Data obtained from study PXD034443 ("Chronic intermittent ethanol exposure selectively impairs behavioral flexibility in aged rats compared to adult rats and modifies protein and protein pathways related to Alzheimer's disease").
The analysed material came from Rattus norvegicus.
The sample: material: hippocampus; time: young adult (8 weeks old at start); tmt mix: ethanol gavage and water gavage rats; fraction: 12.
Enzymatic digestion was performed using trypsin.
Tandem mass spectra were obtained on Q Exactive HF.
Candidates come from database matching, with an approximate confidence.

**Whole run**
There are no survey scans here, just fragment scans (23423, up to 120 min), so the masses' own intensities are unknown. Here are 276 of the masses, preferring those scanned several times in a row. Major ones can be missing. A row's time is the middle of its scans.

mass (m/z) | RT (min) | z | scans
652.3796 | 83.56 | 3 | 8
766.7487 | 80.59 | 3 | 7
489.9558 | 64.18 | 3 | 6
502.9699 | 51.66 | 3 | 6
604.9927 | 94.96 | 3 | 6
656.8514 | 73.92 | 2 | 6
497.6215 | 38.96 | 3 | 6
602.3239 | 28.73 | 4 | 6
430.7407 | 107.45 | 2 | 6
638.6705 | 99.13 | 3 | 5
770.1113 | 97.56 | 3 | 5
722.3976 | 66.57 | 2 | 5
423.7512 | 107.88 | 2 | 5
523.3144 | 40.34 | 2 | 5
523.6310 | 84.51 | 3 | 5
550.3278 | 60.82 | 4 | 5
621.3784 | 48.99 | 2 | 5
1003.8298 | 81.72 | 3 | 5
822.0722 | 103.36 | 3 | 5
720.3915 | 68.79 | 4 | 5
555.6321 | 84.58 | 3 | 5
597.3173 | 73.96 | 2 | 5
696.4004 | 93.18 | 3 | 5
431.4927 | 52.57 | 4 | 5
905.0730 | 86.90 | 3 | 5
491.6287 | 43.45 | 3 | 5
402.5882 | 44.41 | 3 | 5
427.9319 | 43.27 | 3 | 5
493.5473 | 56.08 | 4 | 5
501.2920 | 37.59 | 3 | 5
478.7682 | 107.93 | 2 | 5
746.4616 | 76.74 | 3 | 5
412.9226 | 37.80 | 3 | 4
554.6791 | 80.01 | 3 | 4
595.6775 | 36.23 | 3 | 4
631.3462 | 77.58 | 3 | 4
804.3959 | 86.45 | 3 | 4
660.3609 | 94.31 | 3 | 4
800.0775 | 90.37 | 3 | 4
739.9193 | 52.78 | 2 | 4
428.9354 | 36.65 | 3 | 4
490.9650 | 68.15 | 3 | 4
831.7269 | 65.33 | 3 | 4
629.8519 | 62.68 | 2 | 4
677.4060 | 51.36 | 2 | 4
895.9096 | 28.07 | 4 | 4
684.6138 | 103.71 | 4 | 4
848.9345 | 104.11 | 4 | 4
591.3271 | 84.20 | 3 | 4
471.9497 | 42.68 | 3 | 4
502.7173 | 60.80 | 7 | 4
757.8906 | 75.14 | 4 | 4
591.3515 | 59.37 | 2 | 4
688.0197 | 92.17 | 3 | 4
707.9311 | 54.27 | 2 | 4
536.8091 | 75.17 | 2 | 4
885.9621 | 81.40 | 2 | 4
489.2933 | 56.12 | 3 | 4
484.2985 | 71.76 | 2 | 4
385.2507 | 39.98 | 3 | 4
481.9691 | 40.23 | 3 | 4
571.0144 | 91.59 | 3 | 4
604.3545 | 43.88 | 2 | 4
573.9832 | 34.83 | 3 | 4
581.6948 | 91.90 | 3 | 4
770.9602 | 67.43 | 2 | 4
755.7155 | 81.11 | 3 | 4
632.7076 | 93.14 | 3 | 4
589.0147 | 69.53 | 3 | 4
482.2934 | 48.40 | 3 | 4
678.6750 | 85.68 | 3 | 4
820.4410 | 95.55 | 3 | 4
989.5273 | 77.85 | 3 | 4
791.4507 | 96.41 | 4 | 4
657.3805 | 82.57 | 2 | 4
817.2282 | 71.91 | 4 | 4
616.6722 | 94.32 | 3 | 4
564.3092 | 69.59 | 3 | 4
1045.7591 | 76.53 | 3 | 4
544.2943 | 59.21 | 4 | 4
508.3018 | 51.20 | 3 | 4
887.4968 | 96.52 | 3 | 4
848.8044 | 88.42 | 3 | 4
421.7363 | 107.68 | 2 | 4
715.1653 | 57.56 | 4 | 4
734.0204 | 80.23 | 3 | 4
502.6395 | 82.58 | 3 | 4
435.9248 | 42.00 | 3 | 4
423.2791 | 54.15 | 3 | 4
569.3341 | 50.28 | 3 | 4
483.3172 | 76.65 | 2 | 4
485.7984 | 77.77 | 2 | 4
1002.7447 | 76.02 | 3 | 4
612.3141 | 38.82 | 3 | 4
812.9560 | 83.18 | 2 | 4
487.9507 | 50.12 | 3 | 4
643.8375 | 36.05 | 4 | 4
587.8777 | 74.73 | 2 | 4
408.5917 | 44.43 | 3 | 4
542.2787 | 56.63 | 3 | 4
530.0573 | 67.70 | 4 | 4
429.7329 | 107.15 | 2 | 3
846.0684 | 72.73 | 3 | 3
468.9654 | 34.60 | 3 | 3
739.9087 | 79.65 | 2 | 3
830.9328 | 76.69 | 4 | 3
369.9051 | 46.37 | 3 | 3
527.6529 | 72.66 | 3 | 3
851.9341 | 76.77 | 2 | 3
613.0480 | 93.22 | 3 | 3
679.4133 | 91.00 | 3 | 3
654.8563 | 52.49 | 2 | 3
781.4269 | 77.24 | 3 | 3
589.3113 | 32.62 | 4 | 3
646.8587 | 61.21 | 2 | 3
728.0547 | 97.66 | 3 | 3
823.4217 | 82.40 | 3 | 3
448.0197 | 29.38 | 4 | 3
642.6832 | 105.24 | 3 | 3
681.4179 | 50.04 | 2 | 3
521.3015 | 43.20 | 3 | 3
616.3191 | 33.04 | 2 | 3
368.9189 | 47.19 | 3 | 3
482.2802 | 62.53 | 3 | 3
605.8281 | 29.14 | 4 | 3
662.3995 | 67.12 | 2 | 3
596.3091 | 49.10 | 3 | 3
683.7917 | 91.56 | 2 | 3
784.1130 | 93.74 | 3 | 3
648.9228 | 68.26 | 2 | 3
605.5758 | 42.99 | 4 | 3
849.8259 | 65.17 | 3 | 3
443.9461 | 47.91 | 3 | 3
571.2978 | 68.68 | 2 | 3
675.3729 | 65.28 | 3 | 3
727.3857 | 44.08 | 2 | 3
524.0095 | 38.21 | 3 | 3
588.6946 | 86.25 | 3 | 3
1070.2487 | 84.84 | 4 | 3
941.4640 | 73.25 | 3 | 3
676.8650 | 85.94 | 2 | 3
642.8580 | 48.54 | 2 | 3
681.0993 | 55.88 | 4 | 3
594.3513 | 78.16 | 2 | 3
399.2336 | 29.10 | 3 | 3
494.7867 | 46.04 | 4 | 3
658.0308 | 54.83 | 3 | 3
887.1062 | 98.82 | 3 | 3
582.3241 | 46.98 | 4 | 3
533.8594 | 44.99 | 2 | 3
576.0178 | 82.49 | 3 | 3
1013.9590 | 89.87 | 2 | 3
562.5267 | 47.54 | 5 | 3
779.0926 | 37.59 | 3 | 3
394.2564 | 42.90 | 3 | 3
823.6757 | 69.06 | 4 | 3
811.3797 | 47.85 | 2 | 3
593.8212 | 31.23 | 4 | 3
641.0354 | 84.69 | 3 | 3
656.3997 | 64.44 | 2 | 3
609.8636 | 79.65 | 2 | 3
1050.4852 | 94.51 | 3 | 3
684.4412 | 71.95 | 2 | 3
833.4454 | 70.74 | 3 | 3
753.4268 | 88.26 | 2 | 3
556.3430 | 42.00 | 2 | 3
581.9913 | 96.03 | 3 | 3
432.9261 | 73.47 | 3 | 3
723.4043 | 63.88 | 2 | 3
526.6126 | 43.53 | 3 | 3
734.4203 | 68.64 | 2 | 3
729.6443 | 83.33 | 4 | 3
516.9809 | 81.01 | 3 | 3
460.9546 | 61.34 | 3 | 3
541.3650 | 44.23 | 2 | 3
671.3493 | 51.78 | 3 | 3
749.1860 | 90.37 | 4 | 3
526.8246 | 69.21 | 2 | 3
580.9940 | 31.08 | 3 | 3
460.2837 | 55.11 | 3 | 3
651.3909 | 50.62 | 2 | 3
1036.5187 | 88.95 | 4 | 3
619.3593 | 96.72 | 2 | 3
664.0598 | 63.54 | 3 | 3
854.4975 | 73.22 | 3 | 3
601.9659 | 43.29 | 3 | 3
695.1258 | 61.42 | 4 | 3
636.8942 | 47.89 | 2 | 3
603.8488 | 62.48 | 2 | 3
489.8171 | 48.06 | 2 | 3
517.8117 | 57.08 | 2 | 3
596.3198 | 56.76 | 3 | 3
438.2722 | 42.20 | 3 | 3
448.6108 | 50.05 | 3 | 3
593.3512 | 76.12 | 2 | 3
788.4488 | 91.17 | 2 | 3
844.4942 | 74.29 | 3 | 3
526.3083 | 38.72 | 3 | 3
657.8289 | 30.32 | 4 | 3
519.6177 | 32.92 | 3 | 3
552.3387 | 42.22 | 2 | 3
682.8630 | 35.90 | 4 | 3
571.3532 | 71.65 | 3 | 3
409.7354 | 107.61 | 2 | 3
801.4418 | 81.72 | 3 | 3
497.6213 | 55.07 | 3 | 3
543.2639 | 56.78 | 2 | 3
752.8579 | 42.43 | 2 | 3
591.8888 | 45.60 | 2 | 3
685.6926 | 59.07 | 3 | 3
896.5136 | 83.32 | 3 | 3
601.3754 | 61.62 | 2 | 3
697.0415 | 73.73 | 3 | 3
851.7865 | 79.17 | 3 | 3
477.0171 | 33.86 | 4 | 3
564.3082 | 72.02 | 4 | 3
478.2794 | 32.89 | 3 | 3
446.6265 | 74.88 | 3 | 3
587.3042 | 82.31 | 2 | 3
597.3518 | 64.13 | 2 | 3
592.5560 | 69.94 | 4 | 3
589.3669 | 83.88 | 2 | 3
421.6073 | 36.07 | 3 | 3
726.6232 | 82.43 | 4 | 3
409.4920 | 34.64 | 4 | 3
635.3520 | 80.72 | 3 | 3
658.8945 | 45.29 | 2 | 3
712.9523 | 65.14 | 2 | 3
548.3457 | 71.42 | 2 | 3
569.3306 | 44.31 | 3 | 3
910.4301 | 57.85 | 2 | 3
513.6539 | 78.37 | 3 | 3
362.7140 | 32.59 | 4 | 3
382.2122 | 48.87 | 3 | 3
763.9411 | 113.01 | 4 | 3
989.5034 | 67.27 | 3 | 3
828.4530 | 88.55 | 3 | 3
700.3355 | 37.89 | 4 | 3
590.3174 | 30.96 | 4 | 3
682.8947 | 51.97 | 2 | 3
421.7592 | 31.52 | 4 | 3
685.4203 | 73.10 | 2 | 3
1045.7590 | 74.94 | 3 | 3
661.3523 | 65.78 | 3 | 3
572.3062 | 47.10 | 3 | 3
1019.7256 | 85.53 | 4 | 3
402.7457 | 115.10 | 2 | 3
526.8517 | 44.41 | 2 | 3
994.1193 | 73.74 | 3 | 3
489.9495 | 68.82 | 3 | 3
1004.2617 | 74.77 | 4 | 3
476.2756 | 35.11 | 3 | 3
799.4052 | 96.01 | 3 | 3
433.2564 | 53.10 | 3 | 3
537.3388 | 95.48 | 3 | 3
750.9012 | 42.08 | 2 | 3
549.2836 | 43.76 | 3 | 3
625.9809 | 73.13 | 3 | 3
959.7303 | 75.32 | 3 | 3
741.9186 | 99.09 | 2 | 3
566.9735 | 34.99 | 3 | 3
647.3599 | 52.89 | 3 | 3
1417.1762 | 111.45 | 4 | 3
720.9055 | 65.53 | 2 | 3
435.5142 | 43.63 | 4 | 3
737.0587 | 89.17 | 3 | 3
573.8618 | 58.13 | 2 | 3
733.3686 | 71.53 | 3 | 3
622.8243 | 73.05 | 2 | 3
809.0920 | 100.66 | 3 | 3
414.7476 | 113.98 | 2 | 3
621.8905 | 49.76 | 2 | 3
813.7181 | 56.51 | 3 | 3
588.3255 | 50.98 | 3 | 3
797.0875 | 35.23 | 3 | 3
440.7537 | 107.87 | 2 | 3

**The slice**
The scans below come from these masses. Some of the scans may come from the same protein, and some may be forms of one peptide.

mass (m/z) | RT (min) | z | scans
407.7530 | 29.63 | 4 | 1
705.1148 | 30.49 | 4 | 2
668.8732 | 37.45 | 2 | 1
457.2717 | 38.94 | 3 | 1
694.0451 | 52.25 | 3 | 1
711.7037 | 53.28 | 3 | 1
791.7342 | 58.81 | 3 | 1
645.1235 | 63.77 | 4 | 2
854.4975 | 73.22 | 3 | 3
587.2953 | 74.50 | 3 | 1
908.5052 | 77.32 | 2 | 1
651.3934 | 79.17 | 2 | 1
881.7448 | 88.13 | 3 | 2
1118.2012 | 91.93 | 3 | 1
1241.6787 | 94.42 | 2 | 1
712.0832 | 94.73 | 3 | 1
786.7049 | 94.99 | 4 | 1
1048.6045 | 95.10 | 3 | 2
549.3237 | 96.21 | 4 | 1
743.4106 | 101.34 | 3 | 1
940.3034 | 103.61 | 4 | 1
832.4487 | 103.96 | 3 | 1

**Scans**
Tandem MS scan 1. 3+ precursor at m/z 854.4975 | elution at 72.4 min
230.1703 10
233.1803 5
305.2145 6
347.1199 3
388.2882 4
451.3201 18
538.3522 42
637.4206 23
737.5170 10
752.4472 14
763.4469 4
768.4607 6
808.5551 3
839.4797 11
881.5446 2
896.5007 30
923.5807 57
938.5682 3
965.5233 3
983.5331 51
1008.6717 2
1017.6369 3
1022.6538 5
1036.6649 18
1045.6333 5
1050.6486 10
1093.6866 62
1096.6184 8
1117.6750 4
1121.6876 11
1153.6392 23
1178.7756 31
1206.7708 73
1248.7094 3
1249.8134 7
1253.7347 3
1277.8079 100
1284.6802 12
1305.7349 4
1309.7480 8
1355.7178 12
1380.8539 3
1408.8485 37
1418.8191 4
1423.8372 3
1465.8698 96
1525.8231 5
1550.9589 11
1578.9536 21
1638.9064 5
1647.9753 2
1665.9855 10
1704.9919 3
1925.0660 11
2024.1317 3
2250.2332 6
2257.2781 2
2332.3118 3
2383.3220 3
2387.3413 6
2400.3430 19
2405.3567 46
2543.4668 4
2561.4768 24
Peptide: (+304.21)-K(+304.21)ADIGIAMGISGSDVSK(+304.21) - 0.99
Fragment ions: y1 +K(+304.21) (451.3201) | y2 +S (538.3522) | y3 +V (637.4206) | y4 +D (752.4472) | y5 +S (839.4797) | y6 +G (896.5007) | y7 +S (983.5331) | y8 +I (1096.6184) | y9 +G (1153.6392) | y10 +M (1284.6802) | y11 +A (1355.7178) | y13 +GI (1525.8231) | y14 +I (1638.9064) | b1 +(+304.21)-K(+304.21) (737.5170) | b2 +A (808.5551) | b3 +D (923.5807) | b4 +I (1036.6649) | b5 +G (1093.6866) | b6 +I (1206.7708) | b7 +A (1277.8079) | b8 +M (1408.8485) | b9 +G (1465.8698) | b10 +I (1578.9536) | b11 +S (1665.9855) | b14 +GSD (1925.0660) | b15 +V (2024.1317) | y7-H2O (965.5233) | b11-H2O (1647.9753) | b12-H2O (1704.9919) | a4 (1008.6717) | a6 (1178.7756) | a7 (1249.8134) | a8 (1380.8539) | a10 (1550.9589) | p (2561.4768) | int SGSD (347.1199) | cleaved tag (305.2145)

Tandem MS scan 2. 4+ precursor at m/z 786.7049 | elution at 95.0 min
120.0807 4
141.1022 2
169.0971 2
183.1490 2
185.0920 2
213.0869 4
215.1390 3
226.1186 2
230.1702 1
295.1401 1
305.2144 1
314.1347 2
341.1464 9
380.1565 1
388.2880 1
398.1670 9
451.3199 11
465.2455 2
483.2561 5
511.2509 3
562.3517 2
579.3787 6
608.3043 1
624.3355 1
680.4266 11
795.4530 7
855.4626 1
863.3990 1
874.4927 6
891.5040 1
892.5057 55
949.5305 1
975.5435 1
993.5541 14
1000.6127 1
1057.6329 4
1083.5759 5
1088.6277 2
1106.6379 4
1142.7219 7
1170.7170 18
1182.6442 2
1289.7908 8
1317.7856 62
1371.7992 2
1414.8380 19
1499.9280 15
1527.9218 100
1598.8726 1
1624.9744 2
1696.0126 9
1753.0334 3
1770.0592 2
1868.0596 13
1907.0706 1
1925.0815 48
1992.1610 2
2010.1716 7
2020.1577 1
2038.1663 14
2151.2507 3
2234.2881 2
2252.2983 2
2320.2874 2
Peptide: (+304.21)-ERPISLGIFPLPAGDGLLTPDTQK(+304.21) - 0.99
Fragment ions: y1 +K(+304.21) (451.3199) | y2 +Q (579.3787) | y3 +T (680.4266) | y4 +D (795.4530) | y5 +P (892.5057) | y6 +T (993.5541) | y7 +L (1106.6379) | b6 (1000.6127) | b7 +G (1057.6329) | b8 +I (1170.7170) | b9 +F (1317.7856) | b10 +P (1414.8380) | b11 +L (1527.9218) | b12 +P (1624.9744) | b13 +A (1696.0126) | b14 +G (1753.0334) | b15 +D (1868.0596) | b16 +G (1925.0815) | b17 +L (2038.1663) | b18 +L (2151.2507) | b19 +T (2252.2983) | y2-NH3 (562.3517) | y5-H2O (874.4927) | y6-H2O (975.5435) | y7-H2O (1088.6277) | y13-H2O (1598.8726) | b16-H2O (1907.0706) | b17-H2O (2020.1577) | b19-H2O (2234.2881) | a8 (1142.7219) | a9 (1289.7908) | a11 (1499.9280) | a17 (2010.1716) | int PA-CO (141.1022) | int PA (169.0971) | int PD-CO (185.0920) | int PD (213.0869) | int LT (215.1390) | int PAG (226.1186) | int TPD (314.1347) | int PAGD (341.1464) | int PAGDG (398.1670) | int PAGDGL (511.2509) | immonium F (120.0807) | cleaved tag (305.2144)

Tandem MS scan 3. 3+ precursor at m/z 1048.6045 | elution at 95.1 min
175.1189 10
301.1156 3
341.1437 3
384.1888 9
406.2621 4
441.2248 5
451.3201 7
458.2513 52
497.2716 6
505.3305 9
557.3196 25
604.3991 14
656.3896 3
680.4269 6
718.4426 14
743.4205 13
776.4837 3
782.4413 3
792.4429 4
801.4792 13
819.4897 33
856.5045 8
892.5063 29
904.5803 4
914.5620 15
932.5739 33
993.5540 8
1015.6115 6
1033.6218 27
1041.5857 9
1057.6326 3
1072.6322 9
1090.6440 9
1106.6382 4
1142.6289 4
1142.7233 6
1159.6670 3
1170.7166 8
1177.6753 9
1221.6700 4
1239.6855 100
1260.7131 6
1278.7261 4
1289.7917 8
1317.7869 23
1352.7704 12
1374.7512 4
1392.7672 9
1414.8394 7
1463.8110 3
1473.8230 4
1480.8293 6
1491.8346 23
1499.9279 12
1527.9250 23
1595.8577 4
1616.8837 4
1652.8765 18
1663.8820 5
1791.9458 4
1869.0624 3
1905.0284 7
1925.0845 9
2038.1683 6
The same neutral mass as scan 2, in a different charge state and at about the same time. Shared peaks include that scan's b11, b16, b17, y1, y3, y5, y6 and y7.
Peptide: (+304.21)-ERPISLGIFPLPAGDGLLTPDTQK(+304.21) - 0.90
Fragment ions: y1 +K(+304.21) (451.3201) | y3 +TQ (680.4269) | y5 +PD (892.5063) | y6 +T (993.5540) | y7 +L (1106.6382) | y13 (1616.8837) | b7 (1057.6326) | b8 +I (1170.7166) | b9 +F (1317.7869) | b10 +P (1414.8394) | b11 +L (1527.9250) | b16 (1925.0845) | b17 +L (2038.1683) | y10-NH3 (1374.7512) | a1 (406.2621) | a8 (1142.7233) | a9 (1289.7917) | a11 (1499.9279) | int AGDG (301.1156) | int PAGD (341.1437)

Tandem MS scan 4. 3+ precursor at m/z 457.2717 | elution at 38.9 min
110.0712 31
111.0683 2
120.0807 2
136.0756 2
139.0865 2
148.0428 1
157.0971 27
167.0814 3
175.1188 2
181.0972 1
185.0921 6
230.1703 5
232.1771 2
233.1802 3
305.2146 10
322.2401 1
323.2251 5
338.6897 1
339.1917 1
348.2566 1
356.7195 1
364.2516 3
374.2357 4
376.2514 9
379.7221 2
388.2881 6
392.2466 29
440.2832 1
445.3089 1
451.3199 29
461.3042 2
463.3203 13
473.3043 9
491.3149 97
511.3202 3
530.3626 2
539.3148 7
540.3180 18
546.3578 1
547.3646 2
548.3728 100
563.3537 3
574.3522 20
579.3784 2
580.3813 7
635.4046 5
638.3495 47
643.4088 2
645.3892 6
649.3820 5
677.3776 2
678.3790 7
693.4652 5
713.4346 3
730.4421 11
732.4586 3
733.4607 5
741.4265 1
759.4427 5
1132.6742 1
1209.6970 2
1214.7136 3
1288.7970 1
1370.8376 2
Peptide: (+304.21)-SVM(+15.99)PSPK(+304.21) - 0.99
Fragment ions: y1 +K(+304.21) (451.3199) | y2 +P (548.3728) | y3 +S (635.4046) | y4 +P (732.4586) | b1 +(+304.21)-S (392.2466) | b2 +V (491.3149) | b3 +M(+15.99) (638.3495) | y2-H2O (530.3626) | b2-H2O (473.3043) | b3-CH4SO (574.3522) | a1 (364.2516) | a2 (463.3203) | int PS-CO (157.0971) | int PS-H2O (167.0814) | int PS (185.0921) | cleaved tag (305.2146)

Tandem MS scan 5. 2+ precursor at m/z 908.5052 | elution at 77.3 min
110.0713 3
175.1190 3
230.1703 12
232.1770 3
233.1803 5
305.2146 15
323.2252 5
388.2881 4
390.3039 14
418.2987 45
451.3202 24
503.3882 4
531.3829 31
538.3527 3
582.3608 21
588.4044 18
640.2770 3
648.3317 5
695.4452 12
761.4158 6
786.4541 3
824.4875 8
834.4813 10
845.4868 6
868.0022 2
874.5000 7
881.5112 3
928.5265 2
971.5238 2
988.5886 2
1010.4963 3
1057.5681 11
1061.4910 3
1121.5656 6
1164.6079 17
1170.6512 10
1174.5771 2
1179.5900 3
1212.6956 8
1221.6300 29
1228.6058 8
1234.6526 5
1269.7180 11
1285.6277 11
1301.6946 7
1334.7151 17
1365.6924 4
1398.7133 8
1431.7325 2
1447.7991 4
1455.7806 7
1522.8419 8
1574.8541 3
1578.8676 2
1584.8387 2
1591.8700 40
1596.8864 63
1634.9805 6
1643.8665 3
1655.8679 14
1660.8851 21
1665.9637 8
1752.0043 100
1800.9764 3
Peptide: (+304.21)-LLGPC(+57.02)M(+15.99)EIMK(+304.21) - 0.99
Fragment ions: y1 +K(+304.21) (451.3202) | y2 +M (582.3608) | y3 +I (695.4452) | y4 +E (824.4875) | y5 +M(+15.99) (971.5238) | y7 +PC(+57.02) (1228.6058) | y8 +G (1285.6277) | y9 +L (1398.7133) | b1 +(+304.21)-L (418.2987) | b2 +L (531.3829) | b3 +G (588.4044) | b5 +PC(+57.02) (845.4868) | b7 +M(+15.99)E (1121.5656) | b8 +I (1234.6526) | b9 +M (1365.6924) | y7-CH4SO (1164.6079) | y8-CH4SO (1221.6300) | y9-CH4SO (1334.7151) | b6-CH4SO (928.5265) | b7-CH4SO (1057.5681) | b8-CH4SO (1170.6512) | b9-CH4SO (1301.6946) | a1 (390.3039) | a2 (503.3882) | cleaved tag (305.2146)

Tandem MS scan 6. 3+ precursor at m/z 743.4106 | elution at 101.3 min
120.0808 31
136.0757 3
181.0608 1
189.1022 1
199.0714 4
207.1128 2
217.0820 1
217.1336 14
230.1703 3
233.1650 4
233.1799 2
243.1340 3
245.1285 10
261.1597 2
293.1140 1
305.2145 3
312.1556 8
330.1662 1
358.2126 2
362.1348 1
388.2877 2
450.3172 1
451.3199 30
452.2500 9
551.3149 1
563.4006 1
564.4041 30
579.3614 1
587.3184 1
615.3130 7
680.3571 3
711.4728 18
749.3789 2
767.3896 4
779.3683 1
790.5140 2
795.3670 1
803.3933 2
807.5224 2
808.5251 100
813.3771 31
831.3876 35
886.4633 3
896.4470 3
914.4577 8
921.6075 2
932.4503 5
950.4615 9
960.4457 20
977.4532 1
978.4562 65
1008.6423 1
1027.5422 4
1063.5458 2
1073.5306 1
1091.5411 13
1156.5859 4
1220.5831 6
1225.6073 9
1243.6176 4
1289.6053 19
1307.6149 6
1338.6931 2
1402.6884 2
Peptide: (+304.21)-M(+15.99)YESFIESLPFLK(+304.21) - 0.99
Fragment ions: y1 +K(+304.21) (451.3199) | y2 +L (564.4041) | y3 +F (711.4728) | y4 +P (808.5251) | y5 +L (921.6075) | y6 +S (1008.6423) | b1 +(+304.21)-M(+15.99) (452.2500) | b2 +Y (615.3130) | b4 +ES (831.3876) | b5 +F (978.4562) | b6 +I (1091.5411) | b7 +E (1220.5831) | b8 +S (1307.6149) | y4-H2O (790.5140) | b2-CH4SO (551.3149) | b3-CH4SO (680.3571) | b4-CH4SO (767.3896) | b4-H2O (813.3771) | b5-CH4SO (914.4577) | b5-H2O (960.4457) | b6-CH4SO (1027.5422) | b6-H2O (1073.5306) | b7-CH4SO (1156.5859) | b8-CH4SO (1243.6176) | b8-H2O (1289.6053) | b9-H2O (1402.6884) | a2 (587.3184) | a4 (803.3933) | a5 (950.4615) | a6 (1063.5458) | int ES-H2O (199.0714) | int ES (217.0820) | int PF-CO (217.1336) | int FI-CO (233.1650) | int IE (243.1340) | int PF (245.1285) | int FI (261.1597) | int YE (293.1140) | int IES-H2O (312.1556) | int IES (330.1662) | int LPF (358.2126) | immonium F (120.0808) | immonium Y (136.0757) | cleaved tag (305.2145)

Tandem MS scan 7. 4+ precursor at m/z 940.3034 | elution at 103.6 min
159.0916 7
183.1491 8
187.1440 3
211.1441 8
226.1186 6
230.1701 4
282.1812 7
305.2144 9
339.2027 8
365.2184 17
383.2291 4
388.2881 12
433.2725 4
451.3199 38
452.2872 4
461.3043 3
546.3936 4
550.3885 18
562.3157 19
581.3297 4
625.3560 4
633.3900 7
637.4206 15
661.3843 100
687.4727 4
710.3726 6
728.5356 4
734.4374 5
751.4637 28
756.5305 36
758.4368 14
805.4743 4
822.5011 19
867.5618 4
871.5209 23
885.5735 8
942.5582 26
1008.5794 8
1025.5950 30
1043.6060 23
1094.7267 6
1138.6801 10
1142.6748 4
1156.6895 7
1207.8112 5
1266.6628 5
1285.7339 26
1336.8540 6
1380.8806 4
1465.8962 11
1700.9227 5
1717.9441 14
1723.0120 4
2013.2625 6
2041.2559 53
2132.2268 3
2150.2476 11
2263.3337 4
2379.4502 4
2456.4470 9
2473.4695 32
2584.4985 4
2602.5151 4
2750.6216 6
Peptide: (+304.21)-QEVPLATLEPLLK(+304.21)PQLIEEWANSVK(+304.21) - 0.99
Fragment ions: y1 +K(+304.21) (451.3199) | y2 +V (550.3885) | y3 +S (637.4206) | y4 +N (751.4637) | y5 +A (822.5011) | y6 +W (1008.5794) | y8 +EE (1266.6628) | y12 (1717.9441) | y13 +K(+304.21) (2150.2476) | y14 +L (2263.3337) | y16 +PL (2473.4695) | y17 +E (2602.5151) | b1 +(+304.21)-Q (433.2725) | b2 +E (562.3157) | b3 +V (661.3843) | b4 +P (758.4368) | b5 +L (871.5209) | b6 +A (942.5582) | b7 +T (1043.6060) | b8 +L (1156.6895) | b9 +E (1285.7339) | b13 (2041.2559) | b16 +PQL (2379.4502) | b19 +IEE (2750.6216) | y4-NH3 (734.4374) | y5-NH3 (805.4743) | y12-NH3 (1700.9227) | y13-H2O (2132.2268) | y16-NH3 (2456.4470) | y17-H2O (2584.4985) | b7-H2O (1025.5950) | b8-H2O (1138.6801) | a3 (633.3900) | a13 (2013.2625) | int PL-CO (183.1491) | int PL (211.1441) | int PQ (226.1186) | int PLA (282.1812) | int PQL (339.2027) | int PLAT (383.2291) | int PQLI (452.2872) | int LK(+304.21) (546.3936) | int PQLIE (581.3297) | int PLATLE (625.3560) | int PQLIEE (710.3726) | int PLLK(+304.21) (756.5305) | immonium W (159.0916) | cleaved tag (305.2144)

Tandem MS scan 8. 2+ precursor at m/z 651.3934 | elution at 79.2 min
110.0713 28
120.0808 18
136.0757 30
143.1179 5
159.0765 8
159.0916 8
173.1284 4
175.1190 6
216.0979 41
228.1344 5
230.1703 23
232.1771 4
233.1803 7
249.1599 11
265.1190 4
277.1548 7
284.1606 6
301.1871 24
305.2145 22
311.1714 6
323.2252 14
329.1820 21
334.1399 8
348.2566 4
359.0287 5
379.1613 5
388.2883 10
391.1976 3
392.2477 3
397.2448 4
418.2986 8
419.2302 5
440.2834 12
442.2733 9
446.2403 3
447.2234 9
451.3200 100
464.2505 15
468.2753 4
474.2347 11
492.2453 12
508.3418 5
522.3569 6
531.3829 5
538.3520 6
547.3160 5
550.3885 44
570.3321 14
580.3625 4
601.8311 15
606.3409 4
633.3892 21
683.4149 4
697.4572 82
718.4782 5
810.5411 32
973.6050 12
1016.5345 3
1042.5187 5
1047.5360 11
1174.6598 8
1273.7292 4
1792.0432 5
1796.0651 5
Peptide: TGGLYIFVK(+304.21) - 0.99
Fragment ions: y1 +K(+304.21) (451.3200) | y2 +V (550.3885) | y3 +F (697.4572) | y4 +I (810.5411) | y5 +Y (973.6050) | b2 +TG (159.0765) | b3 +G (216.0979) | b4 +L (329.1820) | b5 +Y (492.2453) | b4-H2O (311.1714) | b5-H2O (474.2347) | a4 (301.1871) | a5 (464.2505) | int GGL (228.1344) | int LY-CO (249.1599) | int LY (277.1548) | int GGLY (391.1976) | immonium F (120.0808) | immonium Y (136.0757) | cleaved tag (305.2145)

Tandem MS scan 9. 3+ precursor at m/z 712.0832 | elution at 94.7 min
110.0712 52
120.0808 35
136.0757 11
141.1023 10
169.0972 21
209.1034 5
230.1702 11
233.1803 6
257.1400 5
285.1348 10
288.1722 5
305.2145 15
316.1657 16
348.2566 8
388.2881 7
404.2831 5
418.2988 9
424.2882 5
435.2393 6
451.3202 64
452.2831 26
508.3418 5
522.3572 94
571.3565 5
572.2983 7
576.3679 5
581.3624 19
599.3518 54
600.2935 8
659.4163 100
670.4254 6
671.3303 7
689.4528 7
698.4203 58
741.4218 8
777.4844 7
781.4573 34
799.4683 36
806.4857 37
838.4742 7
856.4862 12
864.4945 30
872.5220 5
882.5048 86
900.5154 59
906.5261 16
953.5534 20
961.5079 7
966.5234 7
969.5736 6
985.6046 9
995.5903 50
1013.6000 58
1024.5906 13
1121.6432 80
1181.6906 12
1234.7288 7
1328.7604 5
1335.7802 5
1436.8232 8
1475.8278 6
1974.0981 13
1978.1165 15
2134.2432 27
Peptide: (+304.21)-FFVTTLPAFFHAK(+304.21) - 0.99
Fragment ions: y1 +K(+304.21) (451.3202) | y2 +A (522.3572) | y3 +H (659.4163) | y4 +F (806.4857) | y5 +F (953.5534) | y6 +A (1024.5906) | y7 +P (1121.6432) | y8 +L (1234.7288) | y9 +T (1335.7802) | y10 +T (1436.8232) | b1 +(+304.21)-F (452.2831) | b2 +F (599.3518) | b3 +V (698.4203) | b4 +T (799.4683) | b5 +T (900.5154) | b6 +L (1013.6000) | b8 +PA (1181.6906) | b9 +F (1328.7604) | b10 +F (1475.8278) | b4-H2O (781.4573) | b5-H2O (882.5048) | b6-H2O (995.5903) | a1 (424.2882) | a2 (571.3565) | a3 (670.4254) | a5 (872.5220) | a6 (985.6046) | p (2134.2432) | int PA-CO (141.1023) | int PA (169.0972) | int HA (209.1034) | int FH-CO (257.1400) | int FH (285.1348) | int PAF (316.1657) | int PAFFH (600.2935) | int PAFFHA (671.3303) | immonium H (110.0712) | immonium F (120.0808) | cleaved tag (305.2145)

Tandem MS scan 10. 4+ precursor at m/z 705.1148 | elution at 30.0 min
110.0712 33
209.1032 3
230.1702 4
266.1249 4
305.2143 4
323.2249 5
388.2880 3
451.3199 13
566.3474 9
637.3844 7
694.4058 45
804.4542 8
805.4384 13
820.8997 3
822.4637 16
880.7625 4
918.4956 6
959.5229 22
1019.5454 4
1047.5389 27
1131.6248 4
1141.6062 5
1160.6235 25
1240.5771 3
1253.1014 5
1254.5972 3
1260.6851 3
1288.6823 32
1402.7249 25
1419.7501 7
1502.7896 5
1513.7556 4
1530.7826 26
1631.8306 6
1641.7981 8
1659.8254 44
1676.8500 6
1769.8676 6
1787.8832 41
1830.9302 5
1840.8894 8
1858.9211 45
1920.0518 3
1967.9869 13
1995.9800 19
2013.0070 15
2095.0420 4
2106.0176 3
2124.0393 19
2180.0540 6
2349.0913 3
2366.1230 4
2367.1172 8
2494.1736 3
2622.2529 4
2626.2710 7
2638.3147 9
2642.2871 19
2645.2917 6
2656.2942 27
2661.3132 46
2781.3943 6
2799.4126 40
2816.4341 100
Peptide: (+304.21)-RSPGSEEIQNQEQAHQGADK(+304.21) - 0.99
Fragment ions: y1 +K(+304.21) (451.3199) | y2 +D (566.3474) | y3 +A (637.3844) | y4 +G (694.4058) | y5 +Q (822.4637) | y6 +H (959.5229) | b6 (918.4956) | b7 +E (1047.5389) | b8 +I (1160.6235) | b9 +Q (1288.6823) | b10 +N (1402.7249) | b11 +Q (1530.7826) | b12 +E (1659.8254) | b13 +Q (1787.8832) | b14 +A (1858.9211) | b15 +H (1995.9800) | b16 +Q (2124.0393) | b19 +GAD (2367.1172) | y5-H2O (804.4542) | y5-NH3 (805.4384) | y12-NH3++ (820.8997) | b11-NH3 (1513.7556) | b13-H2O (1769.8676) | b16-H2O (2106.0176) | a7 (1019.5454) | a9 (1260.6851) | a11 (1502.7896) | a12 (1631.8306) | a14 (1830.9302) | a15 (1967.9869) | int AH (209.1032) | int HQ (266.1249) | immonium H (110.0712) | cleaved tag (305.2143)

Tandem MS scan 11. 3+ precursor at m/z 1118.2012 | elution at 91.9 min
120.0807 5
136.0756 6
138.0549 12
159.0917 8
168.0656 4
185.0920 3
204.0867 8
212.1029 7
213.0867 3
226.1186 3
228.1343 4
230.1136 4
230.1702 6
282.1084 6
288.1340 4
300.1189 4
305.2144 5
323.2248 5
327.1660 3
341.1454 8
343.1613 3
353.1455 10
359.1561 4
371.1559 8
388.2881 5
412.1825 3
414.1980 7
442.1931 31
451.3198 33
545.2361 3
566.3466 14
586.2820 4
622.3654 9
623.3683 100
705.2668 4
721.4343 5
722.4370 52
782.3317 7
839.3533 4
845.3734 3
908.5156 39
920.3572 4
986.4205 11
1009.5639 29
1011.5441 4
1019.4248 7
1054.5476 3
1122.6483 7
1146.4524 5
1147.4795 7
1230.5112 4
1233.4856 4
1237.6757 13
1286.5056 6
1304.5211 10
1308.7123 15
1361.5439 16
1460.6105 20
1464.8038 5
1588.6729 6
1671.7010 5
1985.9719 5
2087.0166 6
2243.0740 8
Peptide: unassigned

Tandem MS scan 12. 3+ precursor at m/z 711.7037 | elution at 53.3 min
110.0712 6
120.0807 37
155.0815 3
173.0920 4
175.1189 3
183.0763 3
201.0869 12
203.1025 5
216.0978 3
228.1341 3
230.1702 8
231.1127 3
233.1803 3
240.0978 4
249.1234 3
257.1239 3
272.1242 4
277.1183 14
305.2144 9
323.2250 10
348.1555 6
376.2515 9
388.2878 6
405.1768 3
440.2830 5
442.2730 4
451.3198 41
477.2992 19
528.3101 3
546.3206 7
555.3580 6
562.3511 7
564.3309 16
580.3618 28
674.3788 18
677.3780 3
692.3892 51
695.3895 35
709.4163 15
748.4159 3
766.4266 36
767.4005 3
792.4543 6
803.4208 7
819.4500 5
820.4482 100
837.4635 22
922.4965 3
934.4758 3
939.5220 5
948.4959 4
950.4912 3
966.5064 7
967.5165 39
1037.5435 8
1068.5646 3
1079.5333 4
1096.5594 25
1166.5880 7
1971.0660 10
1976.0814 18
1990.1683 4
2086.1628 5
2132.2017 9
Peptide: (+304.21)-ATSQQFEAEAADEK(+304.21) - 0.99
Fragment ions: y1 +K(+304.21) (451.3198) | y2 +E (580.3618) | y3 +D (695.3895) | y4 +A (766.4266) | y5 +A (837.4635) | y6 +E (966.5064) | y7 +A (1037.5435) | y8 +E (1166.5880) | b1 +(+304.21)-A (376.2515) | b2 +T (477.2992) | b3 +S (564.3309) | b4 +Q (692.3892) | b5 +Q (820.4482) | b6 +F (967.5165) | b7 +E (1096.5594) | y2-H2O (562.3511) | y3-H2O (677.3780) | y4-H2O (748.4159) | y5-H2O (819.4500) | y6-H2O (948.4959) | b3-H2O (546.3206) | b4-H2O (674.3788) | b5-NH3 (803.4208) | b6-NH3 (950.4912) | b7-NH3 (1079.5333) | a5 (792.4543) | a6 (939.5220) | a7 (1068.5646) | int EA-CO (173.0920) | int EA-H2O (183.0763) | int EA (201.0869) | int SQ (216.0978) | int FE-CO (249.1234) | int QQ (257.1239) | int AEA (272.1242) | int FE (277.1183) | int FEA (348.1555) | int QFE (405.1768) | immonium F (120.0807) | cleaved tag (305.2144)

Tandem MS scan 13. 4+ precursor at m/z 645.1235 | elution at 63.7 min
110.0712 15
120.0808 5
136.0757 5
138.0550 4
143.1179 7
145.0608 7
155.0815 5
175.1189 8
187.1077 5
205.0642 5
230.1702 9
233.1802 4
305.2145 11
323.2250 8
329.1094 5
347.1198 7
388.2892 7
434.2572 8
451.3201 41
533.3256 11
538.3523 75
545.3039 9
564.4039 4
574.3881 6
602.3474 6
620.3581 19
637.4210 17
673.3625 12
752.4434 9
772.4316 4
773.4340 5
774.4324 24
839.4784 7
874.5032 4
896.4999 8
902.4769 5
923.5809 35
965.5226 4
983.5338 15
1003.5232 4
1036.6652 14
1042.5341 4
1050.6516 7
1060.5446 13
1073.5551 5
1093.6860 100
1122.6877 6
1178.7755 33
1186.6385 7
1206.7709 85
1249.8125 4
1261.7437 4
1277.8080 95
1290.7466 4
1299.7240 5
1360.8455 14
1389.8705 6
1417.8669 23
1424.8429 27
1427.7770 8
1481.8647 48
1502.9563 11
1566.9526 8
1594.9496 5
Against scan 1, the neutral mass is about 15.99 Da heavier. Shared peaks include scan 1's b7, y1, y2, y3, y4, y5, y6 and y7. Shifted by that mass: scan 1's b8 to 1424.8429, b9 to 1481.8647, b10 to 1594.9496.
Peptide: (+304.21)-K(+304.21)ADIGIAM(+15.99)GISGSDVSK(+304.21) - 0.99
Fragment ions: y1 +K(+304.21) (451.3201) | y2 +S (538.3523) | y3 +V (637.4210) | y4 +D (752.4434) | y5 +S (839.4784) | y6 +G (896.4999) | y7 +S (983.5338) | b3 +(+304.21)-K(+304.21)AD (923.5809) | b4 +I (1036.6652) | b5 +G (1093.6860) | b6 +I (1206.7709) | b7 +A (1277.8080) | b8 +M(+15.99) (1424.8429) | b9 +G (1481.8647) | b10 +I (1594.9496) | y7-H2O (965.5226) | b8-CH4SO (1360.8455) | b9-CH4SO (1417.8669) | a6 (1178.7755) | a7 (1249.8125) | a10 (1566.9526) | int SG (145.0608) | int VS (187.1077) | int M(+15.99)G (205.0642) | int SGSD (347.1198) | cleaved tag (305.2145)

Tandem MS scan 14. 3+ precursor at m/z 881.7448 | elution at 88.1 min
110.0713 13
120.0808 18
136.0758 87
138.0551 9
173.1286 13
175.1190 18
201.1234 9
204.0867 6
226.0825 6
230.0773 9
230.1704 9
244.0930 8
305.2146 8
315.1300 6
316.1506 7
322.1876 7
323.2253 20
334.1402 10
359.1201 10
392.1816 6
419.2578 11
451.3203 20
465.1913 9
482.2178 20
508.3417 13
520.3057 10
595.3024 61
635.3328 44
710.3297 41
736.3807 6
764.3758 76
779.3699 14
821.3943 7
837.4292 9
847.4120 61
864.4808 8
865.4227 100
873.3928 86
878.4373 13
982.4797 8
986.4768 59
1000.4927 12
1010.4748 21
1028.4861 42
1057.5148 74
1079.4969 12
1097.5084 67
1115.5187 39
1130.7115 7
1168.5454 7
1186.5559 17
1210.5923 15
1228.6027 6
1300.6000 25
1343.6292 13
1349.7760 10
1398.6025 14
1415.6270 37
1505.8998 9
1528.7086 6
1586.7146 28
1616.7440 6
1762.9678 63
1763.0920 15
Peptide: (+304.21)-NTDETYSIDNEALYDIC(+57.02)FR - 0.99
Fragment ions: y1 +R (175.1190) | y2 +F (322.1876) | y3 +C(+57.02) (482.2178) | y4 +I (595.3024) | y5 +D (710.3297) | y6 +Y (873.3928) | y7 +L (986.4768) | y8 +A (1057.5148) | y9 +E (1186.5559) | y10 +N (1300.6000) | y11 +D (1415.6270) | y12 +I (1528.7086) | b1 +(+304.21)-N (419.2578) | b2 +T (520.3057) | b3 +D (635.3328) | b4 +E (764.3758) | b5 +T (865.4227) | b6 +Y (1028.4861) | b7 +S (1115.5187) | b8 +I (1228.6027) | b9 +D (1343.6292) | b11 +NE (1586.7146) | y3-NH3 (465.1913) | y9-H2O (1168.5454) | y11-NH3 (1398.6025) | b5-H2O (847.4120) | b6-H2O (1010.4748) | b7-H2O (1097.5084) | b8-H2O (1210.5923) | a4 (736.3807) | a5 (837.4292) | a6 (1000.4927) | int SI-CO (173.1286) | int SI (201.1234) | int NE-H2O (226.0825) | int DN (230.0773) | int NE (244.0930) | int NEA (315.1300) | int SID (316.1506) | int DNE (359.1201) | int LYD (392.1816) | immonium F (120.0808) | immonium Y (136.0758) | cleaved tag (305.2146)

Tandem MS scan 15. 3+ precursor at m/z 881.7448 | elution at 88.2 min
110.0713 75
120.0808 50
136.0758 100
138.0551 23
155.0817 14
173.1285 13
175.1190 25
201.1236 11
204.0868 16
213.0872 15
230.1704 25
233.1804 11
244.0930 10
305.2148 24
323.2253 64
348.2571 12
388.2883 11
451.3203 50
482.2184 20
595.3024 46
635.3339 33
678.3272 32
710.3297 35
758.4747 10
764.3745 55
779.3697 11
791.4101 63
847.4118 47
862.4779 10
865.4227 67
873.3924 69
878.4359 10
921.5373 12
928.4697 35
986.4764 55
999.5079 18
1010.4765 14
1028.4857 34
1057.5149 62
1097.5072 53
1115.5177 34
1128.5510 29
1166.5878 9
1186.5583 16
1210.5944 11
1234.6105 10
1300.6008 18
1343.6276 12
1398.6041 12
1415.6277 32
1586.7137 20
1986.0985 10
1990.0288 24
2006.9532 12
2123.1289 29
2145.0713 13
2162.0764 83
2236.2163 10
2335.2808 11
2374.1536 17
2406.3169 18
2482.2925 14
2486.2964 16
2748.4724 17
The same precursor as scan 14 and at about the same time. Recurring here: scan 14's y4, y5, y6, y7, y8, y9, y10 and y11.
Peptide: (+304.21)-NTDETYSIDNEALYDIC(+57.02)FR - 0.99
Fragment ions: y1 +R (175.1190) | y3 +C(+57.02)F (482.2184) | y4 +I (595.3024) | y5 +D (710.3297) | y6 +Y (873.3924) | y7 +L (986.4764) | y8 +A (1057.5149) | y9 +E (1186.5583) | y10 +N (1300.6008) | y11 +D (1415.6277) | b3 +(+304.21)-NTD (635.3339) | b4 +E (764.3745) | b5 +T (865.4227) | b6 +Y (1028.4857) | b7 +S (1115.5177) | b9 +ID (1343.6276) | b11 +NE (1586.7137) | y11-NH3 (1398.6041) | b5-H2O (847.4118) | b6-H2O (1010.4765) | b7-H2O (1097.5072) | b8-H2O (1210.5944) | int SI-CO (173.1285) | int SI (201.1236) | int NE (244.0930) | immonium F (120.0808) | immonium Y (136.0758) | cleaved tag (305.2148)

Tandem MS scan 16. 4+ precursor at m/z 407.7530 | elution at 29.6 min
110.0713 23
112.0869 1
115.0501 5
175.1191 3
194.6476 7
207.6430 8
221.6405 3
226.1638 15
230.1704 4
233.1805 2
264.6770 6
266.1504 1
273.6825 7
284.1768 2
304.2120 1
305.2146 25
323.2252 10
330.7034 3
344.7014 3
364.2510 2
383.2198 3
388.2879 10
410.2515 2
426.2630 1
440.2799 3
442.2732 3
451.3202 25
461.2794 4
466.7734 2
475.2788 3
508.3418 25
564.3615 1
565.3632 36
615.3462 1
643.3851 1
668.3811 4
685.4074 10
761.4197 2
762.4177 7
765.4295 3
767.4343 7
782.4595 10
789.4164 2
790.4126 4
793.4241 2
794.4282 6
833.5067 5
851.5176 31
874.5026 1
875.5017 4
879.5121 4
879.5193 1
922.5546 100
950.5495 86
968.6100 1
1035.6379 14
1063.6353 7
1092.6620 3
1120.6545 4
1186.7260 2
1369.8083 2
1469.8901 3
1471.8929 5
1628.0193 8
Peptide: (+304.21)-HSRPPALGGK(+304.21) - 0.99
Fragment ions: y1 +K(+304.21) (451.3202) | y1++ (226.1638) | y2 +G (508.3418) | y3 +G (565.3632) | y9 (1186.7260) | b1 +(+304.21)-H (442.2732) | b1++ (221.6405) | b3 +SR (685.4074) | b4 +P (782.4595) | b5 +P (879.5121) | b6 +A (950.5495) | b7 +L (1063.6353) | b8 +G (1120.6545) | b3-NH3 (668.3811) | b4-NH3 (765.4295) | b4-NH3++ (383.2198) | b6-H2O++ (466.7734) | a5 (851.5176) | a6 (922.5546) | a7 (1035.6379) | a8 (1092.6620) | int GG (115.0501) | int PPA (266.1504) | immonium H (110.0713) | immonium R-NH3 (112.0869) | cleaved tag (305.2146)

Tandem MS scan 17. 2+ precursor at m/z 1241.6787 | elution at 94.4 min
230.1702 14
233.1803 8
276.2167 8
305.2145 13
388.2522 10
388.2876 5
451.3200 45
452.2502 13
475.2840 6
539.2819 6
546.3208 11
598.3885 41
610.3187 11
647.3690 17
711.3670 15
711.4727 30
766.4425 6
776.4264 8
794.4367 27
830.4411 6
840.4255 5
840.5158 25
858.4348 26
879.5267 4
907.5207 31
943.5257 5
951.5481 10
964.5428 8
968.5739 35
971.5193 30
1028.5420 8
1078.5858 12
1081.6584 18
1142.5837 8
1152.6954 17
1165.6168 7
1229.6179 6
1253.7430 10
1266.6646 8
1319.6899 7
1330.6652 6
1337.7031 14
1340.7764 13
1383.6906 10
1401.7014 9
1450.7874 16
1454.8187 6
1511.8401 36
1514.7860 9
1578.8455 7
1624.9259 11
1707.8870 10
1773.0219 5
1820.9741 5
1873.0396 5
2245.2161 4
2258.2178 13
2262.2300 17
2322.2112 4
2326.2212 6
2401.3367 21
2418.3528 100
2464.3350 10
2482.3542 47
Peptide: (+304.21)-M(+15.99)SATFIGNSTAIQELFK(+304.21) - 0.95
Fragment ions: y1 +K(+304.21) (451.3200) | y2 +F (598.3885) | y3 +L (711.4727) | y4 +E (840.5158) | y5 +Q (968.5739) | y6 +I (1081.6584) | y7 +A (1152.6954) | y8 +T (1253.7430) | y9 +S (1340.7764) | y10 +N (1454.8187) | y11 +G (1511.8401) | y12 +I (1624.9259) | y14 +TF (1873.0396) | b1 +(+304.21)-M(+15.99) (452.2502) | b2 +S (539.2819) | b3 +A (610.3187) | b4 +T (711.3670) | b5 +F (858.4348) | b6 +I (971.5193) | b7 +G (1028.5420) | b8 +N (1142.5837) | b9 +S (1229.6179) | b10 +T (1330.6652) | b11 +A (1401.7014) | b12 +I (1514.7860) | y5-NH3 (951.5481) | b2-CH4SO (475.2840) | b3-CH4SO (546.3208) | b4-CH4SO (647.3690) | b5-CH4SO (794.4367) | b5-H2O (840.4255) | b6-CH4SO (907.5207) | b7-CH4SO (964.5428) | b8-CH4SO (1078.5858) | b9-CH4SO (1165.6168) | b10-CH4SO (1266.6646) | b11-CH4SO (1337.7031) | b11-H2O (1383.6906) | b12-CH4SO (1450.7874) | b13-CH4SO (1578.8455) | b14-CH4SO (1707.8870) | b15-CH4SO (1820.9741) | a5 (830.4411) | a6 (943.5257) | p (2482.3542) | cleaved tag (305.2145)

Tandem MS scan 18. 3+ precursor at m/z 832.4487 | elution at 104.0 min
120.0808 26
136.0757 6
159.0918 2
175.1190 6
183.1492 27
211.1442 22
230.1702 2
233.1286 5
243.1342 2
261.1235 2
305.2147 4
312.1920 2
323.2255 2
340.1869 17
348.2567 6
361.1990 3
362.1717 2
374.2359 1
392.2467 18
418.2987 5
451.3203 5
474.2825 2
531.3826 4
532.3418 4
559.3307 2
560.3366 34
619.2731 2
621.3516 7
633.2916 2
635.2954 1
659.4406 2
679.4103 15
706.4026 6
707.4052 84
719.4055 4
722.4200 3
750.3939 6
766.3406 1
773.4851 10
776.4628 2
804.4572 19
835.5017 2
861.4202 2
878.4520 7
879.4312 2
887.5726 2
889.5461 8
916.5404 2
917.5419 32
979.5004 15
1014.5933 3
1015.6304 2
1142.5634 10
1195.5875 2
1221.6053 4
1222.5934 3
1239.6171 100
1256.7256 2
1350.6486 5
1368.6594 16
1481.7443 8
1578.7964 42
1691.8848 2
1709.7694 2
Peptide: (+304.21)-SPAFPLPLEPYTQEFLWR - 0.99
Fragment ions: y1 +R (175.1190) | y2 +W (361.1990) | y3 +L (474.2825) | y4 +F (621.3516) | y5 +E (750.3939) | y6 +Q (878.4520) | y7 +T (979.5004) | y8 +Y (1142.5634) | y9 +P (1239.6171) | y10 +E (1368.6594) | y11 +L (1481.7443) | y12 +P (1578.7964) | y13 +L (1691.8848) | b1 +(+304.21)-S (392.2467) | b3 +PA (560.3366) | b4 +F (707.4052) | b5 +P (804.4572) | b6 +L (917.5419) | b7 +P (1014.5933) | b9 +LE (1256.7256) | y6-NH3 (861.4202) | y9-H2O (1221.6053) | y9-NH3 (1222.5934) | y10-H2O (1350.6486) | a3 (532.3418) | a4 (679.4103) | a5 (776.4628) | a6 (889.5461) | int PL-CO (183.1492) | int PL (211.1442) | int PY-CO (233.1286) | int LE (243.1342) | int PY (261.1235) | int PLE (340.1869) | int PYT (362.1717) | int PYTQE (619.2731) | int PYTQEF (766.3406) | immonium F (120.0808) | immonium Y (136.0757) | immonium W (159.0918) | cleaved tag (305.2147)

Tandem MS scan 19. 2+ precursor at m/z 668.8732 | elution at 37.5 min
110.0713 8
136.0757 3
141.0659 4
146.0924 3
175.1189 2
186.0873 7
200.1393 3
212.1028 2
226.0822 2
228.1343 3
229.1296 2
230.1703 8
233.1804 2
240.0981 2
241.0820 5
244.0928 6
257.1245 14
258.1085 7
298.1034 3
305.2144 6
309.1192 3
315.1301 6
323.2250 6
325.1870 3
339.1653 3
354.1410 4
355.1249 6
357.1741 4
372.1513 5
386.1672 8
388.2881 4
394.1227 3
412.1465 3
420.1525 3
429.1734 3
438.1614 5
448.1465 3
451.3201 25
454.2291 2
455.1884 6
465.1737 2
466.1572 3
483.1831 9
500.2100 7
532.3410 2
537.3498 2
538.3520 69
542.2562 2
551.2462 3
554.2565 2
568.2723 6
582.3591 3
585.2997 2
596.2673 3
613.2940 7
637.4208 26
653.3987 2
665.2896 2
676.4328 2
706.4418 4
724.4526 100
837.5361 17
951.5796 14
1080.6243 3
Peptide: AGQENISVSK(+304.21) - 0.99
Fragment ions: y1 +K(+304.21) (451.3201) | y2 +S (538.3520) | y3 +V (637.4208) | y4 +S (724.4526) | y5 +I (837.5361) | y6 +N (951.5796) | y7 +E (1080.6243) | b3 +AGQ (257.1245) | b4 +E (386.1672) | b5 +N (500.2100) | b6 +I (613.2940) | y4-H2O (706.4418) | b3-NH3 (240.0981) | b5-NH3 (483.1831) | b6-NH3 (596.2673) | a3 (229.1296) | a6 (585.2997) | int GQ (186.0873) | int NI-CO (200.1393) | int EN-H2O (226.0822) | int NI (228.1343) | int EN (244.0928) | int QE (258.1085) | int GQE (315.1301) | int ENI-H2O (339.1653) | int QEN-H2O (354.1410) | int ENI (357.1741) | int QEN (372.1513) | int GQEN (429.1734) | cleaved tag (305.2144)

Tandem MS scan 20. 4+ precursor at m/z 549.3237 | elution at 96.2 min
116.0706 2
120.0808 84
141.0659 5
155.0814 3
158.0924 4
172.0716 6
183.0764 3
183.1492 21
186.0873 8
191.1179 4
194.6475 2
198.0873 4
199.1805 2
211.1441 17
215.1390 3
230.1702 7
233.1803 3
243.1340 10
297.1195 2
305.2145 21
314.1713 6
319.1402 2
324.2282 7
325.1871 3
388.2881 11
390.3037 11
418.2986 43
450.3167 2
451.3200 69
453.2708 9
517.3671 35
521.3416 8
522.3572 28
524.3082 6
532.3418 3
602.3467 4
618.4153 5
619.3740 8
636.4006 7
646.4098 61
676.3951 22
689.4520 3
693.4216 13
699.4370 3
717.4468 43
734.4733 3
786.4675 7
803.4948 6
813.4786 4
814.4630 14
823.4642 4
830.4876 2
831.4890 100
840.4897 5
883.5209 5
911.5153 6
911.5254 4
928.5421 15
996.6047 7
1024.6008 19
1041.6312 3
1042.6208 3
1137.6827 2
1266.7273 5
Peptide: (+304.21)-IVEANPLLEAFGNAK(+304.21) - 0.99
Fragment ions: y1 +K(+304.21) (451.3200) | y2 +A (522.3572) | y3 +N (636.4006) | y4 +G (693.4216) | y5 +F (840.4897) | y6 +A (911.5254) | y9 +LLE (1266.7273) | b1 +(+304.21)-I (418.2986) | b2 +V (517.3671) | b3 +E (646.4098) | b4 +A (717.4468) | b5 +N (831.4890) | b6 +P (928.5421) | b7 +L (1041.6312) | y3-NH3 (619.3740) | y4-NH3 (676.3951) | y5-NH3 (823.4642) | b4-H2O (699.4370) | b5-H2O (813.4786) | b5-NH3 (814.4630) | b6-NH3 (911.5153) | b7-NH3 (1024.6008) | b8-NH3 (1137.6827) | a1 (390.3037) | a3 (618.4153) | a4 (689.4520) | a5 (803.4948) | int AN-CO (158.0924) | int GN (172.0716) | int PL-CO (183.1492) | int AN (186.0873) | int PL (211.1441) | int LE-CO (215.1390) | int LE (243.1340) | int LEA (314.1713) | int FGN (319.1402) | int PLL (324.2282) | int NPL (325.1871) | int PLLE (453.2708) | int PLLEA (524.3082) | immonium F (120.0808) | cleaved tag (305.2145)

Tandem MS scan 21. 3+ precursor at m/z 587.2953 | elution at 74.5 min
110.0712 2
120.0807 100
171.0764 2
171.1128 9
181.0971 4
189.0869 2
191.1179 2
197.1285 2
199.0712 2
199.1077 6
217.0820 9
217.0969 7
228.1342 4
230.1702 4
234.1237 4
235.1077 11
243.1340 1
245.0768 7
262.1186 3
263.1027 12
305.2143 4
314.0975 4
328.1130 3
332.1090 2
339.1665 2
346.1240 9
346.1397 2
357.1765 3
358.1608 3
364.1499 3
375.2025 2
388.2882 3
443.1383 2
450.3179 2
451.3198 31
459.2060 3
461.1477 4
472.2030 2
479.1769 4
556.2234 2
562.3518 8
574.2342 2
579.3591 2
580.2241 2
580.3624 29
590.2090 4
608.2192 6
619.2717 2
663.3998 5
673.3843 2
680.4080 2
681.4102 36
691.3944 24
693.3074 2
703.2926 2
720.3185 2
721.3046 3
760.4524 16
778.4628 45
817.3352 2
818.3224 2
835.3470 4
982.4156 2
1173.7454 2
Peptide: FDTDELNFPTEK(+304.21) - 0.99
Fragment ions: y1 +K(+304.21) (451.3198) | y2 +E (580.3624) | y3 +T (681.4102) | y4 +P (778.4628) | b2 +FD (263.1027) | b3 +T (364.1499) | b4 +D (479.1769) | b5 +E (608.2192) | b6 +L (721.3046) | b7 +N (835.3470) | b8 +F (982.4156) | y2-H2O (562.3518) | y3-H2O (663.3998) | y4-H2O (760.4524) | b3-H2O (346.1397) | b5-H2O (590.2090) | b6-H2O (703.2926) | b7-H2O (817.3352) | b7-NH3 (818.3224) | a2 (235.1077) | a5 (580.2241) | a6 (693.3074) | int PT-CO (171.1128) | int PT-H2O (181.0971) | int DT-CO (189.0869) | int DT-H2O (199.0712) | int PT (199.1077) | int DT (217.0820) | int LN (228.1342) | int NF-CO (234.1237) | int EL (243.1340) | int DE (245.0768) | int NF (262.1186) | int DTD-H2O (314.0975) | int TDE-H2O (328.1130) | int DTD (332.1090) | int ELN-H2O (339.1665) | int TDE (346.1240) | int ELN (357.1765) | int DEL (358.1608) | int LNF (375.2025) | int TDEL (459.2060) | int DTDE (461.1477) | int DELN (472.2030) | immonium F (120.0807) | cleaved tag (305.2143)

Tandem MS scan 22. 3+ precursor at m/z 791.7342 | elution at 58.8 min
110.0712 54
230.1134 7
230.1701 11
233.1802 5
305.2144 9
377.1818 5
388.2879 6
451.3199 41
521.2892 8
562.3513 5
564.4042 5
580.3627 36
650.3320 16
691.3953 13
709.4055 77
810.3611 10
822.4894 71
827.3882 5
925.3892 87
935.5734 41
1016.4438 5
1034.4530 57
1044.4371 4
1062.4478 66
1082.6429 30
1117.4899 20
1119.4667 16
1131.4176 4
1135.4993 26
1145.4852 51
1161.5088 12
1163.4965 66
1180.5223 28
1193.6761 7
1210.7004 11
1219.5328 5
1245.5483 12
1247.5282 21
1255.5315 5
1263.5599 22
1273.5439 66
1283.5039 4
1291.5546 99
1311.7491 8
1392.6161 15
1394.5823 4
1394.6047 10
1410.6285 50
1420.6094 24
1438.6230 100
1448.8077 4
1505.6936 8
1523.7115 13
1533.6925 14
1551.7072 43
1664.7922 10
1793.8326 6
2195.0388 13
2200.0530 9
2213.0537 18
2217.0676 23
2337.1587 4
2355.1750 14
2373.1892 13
Peptide: (+304.21)-SEEC(+57.02)DHTQFLIEEK(+304.21) - 0.99
Fragment ions: y1 +K(+304.21) (451.3199) | y2 +E (580.3627) | y3 +E (709.4055) | y4 +I (822.4894) | y5 +L (935.5734) | y6 +F (1082.6429) | y7 +Q (1210.7004) | y8 +T (1311.7491) | y9 +H (1448.8077) | b2 +(+304.21)-SE (521.2892) | b3 +E (650.3320) | b4 +C(+57.02) (810.3611) | b5 +D (925.3892) | b6 +H (1062.4478) | b7 +T (1163.4965) | b8 +Q (1291.5546) | b9 +F (1438.6230) | b10 +L (1551.7072) | b11 +I (1664.7922) | b12 +E (1793.8326) | y2-H2O (562.3513) | y3-H2O (691.3953) | y7-NH3 (1193.6761) | b6-H2O (1044.4371) | b7-H2O (1145.4852) | b8-H2O (1273.5439) | b9-H2O (1420.6094) | b10-H2O (1533.6925) | a6 (1034.4530) | a7 (1135.4993) | a8 (1263.5599) | a9 (1410.6285) | a10 (1523.7115) | p (2373.1892) | int TQ (230.1134) | int TQF (377.1818) | immonium H (110.0712) | cleaved tag (305.2144)

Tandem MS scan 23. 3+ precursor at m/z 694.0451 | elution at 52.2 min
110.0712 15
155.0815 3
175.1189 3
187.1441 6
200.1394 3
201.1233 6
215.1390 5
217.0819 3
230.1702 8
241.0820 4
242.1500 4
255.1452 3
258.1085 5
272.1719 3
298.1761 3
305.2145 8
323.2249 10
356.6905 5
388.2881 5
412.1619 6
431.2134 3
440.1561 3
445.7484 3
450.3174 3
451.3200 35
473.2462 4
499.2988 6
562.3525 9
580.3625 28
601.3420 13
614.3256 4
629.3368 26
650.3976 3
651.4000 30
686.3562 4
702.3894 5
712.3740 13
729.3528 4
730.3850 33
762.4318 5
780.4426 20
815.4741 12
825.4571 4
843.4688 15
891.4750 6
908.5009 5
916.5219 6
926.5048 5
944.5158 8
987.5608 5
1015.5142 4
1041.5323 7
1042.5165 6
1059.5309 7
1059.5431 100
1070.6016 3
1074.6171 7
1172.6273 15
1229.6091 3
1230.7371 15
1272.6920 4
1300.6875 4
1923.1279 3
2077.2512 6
Peptide: RSTQGVTLTDLQEAEK(+304.21) - 0.99
Fragment ions: y1 +K(+304.21) (451.3200) | y2 +E (580.3625) | y3 +A (651.4000) | y4 +E (780.4426) | y5 +Q (908.5009) | b4 (473.2462) | b6 +GV (629.3368) | b7 +T (730.3850) | b8 +L (843.4688) | b9 +T (944.5158) | b10 +D (1059.5431) | b11 +L (1172.6273) | b12 +Q (1300.6875) | y2-H2O (562.3525) | y4-H2O (762.4318) | y5-NH3 (891.4750) | y5-H2O++ (445.7484) | b7-H2O (712.3740) | b7-H2O++ (356.6905) | b8-H2O (825.4571) | b9-H2O (926.5048) | b10-H2O (1041.5323) | b10-NH3 (1042.5165) | a6 (601.3420) | a7 (702.3894) | a8 (815.4741) | a9 (916.5219) | a12 (1272.6920) | int TL-CO (187.1441) | int VT (201.1233) | int TL (215.1390) | int TD (217.0819) | int LQ (242.1500) | int QE (258.1085) | int TLTD (431.2134) | cleaved tag (305.2145)

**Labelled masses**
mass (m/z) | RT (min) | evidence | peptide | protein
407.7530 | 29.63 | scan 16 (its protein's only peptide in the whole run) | (+304.21)-HSRPPALGGK(+304.21) | Rrs1 (rests on one peptide)
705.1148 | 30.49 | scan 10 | (+304.21)-RSPGSEEIQNQEQAHQGADK(+304.21) | Sytl5
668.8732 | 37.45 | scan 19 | AGQENISVSK(+304.21) | Atp1a2
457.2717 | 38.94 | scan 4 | (+304.21)-SVM(+15.99)PSPK(+304.21) | Tubb2a (or a close relative)
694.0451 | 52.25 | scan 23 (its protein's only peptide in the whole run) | RSTQGVTLTDLQEAEK(+304.21) | Ppp1r12b (rests on one peptide)
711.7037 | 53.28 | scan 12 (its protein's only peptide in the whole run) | (+304.21)-ATSQQFEAEAADEK(+304.21) | Ttc33 (rests on one peptide)
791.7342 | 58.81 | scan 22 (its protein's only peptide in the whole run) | (+304.21)-SEEC(+57.02)DHTQFLIEEK(+304.21) | Gucy1b1 (rests on one peptide)
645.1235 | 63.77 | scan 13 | (+304.21)-K(+304.21)ADIGIAM(+15.99)GISGSDVSK(+304.21) | Atp1a2
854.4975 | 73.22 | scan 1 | (+304.21)-K(+304.21)ADIGIAMGISGSDVSK(+304.21) | Atp1a2
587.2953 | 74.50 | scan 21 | FDTDELNFPTEK(+304.21) | Atp1a2
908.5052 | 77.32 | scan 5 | (+304.21)-LLGPC(+57.02)M(+15.99)EIMK(+304.21) | Prkar2b
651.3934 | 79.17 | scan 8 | TGGLYIFVK(+304.21) | Sytl5
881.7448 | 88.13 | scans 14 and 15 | (+304.21)-NTDETYSIDNEALYDIC(+57.02)FR | Tubb2a
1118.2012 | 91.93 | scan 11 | unknown | -
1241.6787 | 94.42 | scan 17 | (+304.21)-M(+15.99)SATFIGNSTAIQELFK(+304.21) | Tubb2a (or a close relative)
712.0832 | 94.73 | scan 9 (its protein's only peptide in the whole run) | (+304.21)-FFVTTLPAFFHAK(+304.21) | Tmx4 (rests on one peptide)
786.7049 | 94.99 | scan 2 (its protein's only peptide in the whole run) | (+304.21)-ERPISLGIFPLPAGDGLLTPDTQK(+304.21) | Spag9 (rests on one peptide)
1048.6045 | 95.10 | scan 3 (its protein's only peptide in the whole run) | (+304.21)-ERPISLGIFPLPAGDGLLTPDTQK(+304.21) | Spag9 (rests on one peptide)
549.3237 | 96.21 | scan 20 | (+304.21)-IVEANPLLEAFGNAK(+304.21) | Myo6
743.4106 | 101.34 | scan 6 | (+304.21)-M(+15.99)YESFIESLPFLK(+304.21) | Prkar2b
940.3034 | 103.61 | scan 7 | (+304.21)-QEVPLATLEPLLK(+304.21)PQLIEEWANSVK(+304.21) | Serpini1
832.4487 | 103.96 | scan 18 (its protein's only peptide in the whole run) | (+304.21)-SPAFPLPLEPYTQEFLWR | Gtf3c1 (rests on one peptide)

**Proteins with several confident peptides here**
- Scans 1, 13, 19 and 21: 3 peptides of Sodium/potassium-transporting ATPase subunit alpha-2 (Atp1a2, P06686). These scans cover residues 433-442, 568-579 and 724-740 of its 1020 residues.
- Scans 4, 14, 15 and 17: 3 peptides of Tubulin beta-2A chain (Tubb2a, P85108). These scans cover residues 168-174, 195-213 and 363-379 of its 445 residues. 2 of the peptides could also come from a close relative.
- Scans 5 and 6: 2 peptides of cAMP-dependent protein kinase type II-beta regulatory subunit (Prkar2b, P12369). These scans cover residues 264-276 and 382-391 of its 416 residues.
- Scans 8 and 10: 2 peptides of Synaptotagmin-like protein 5 (Sytl5, Q812E4). These scans cover residues 146-165 and 443-451 of its 753 residues.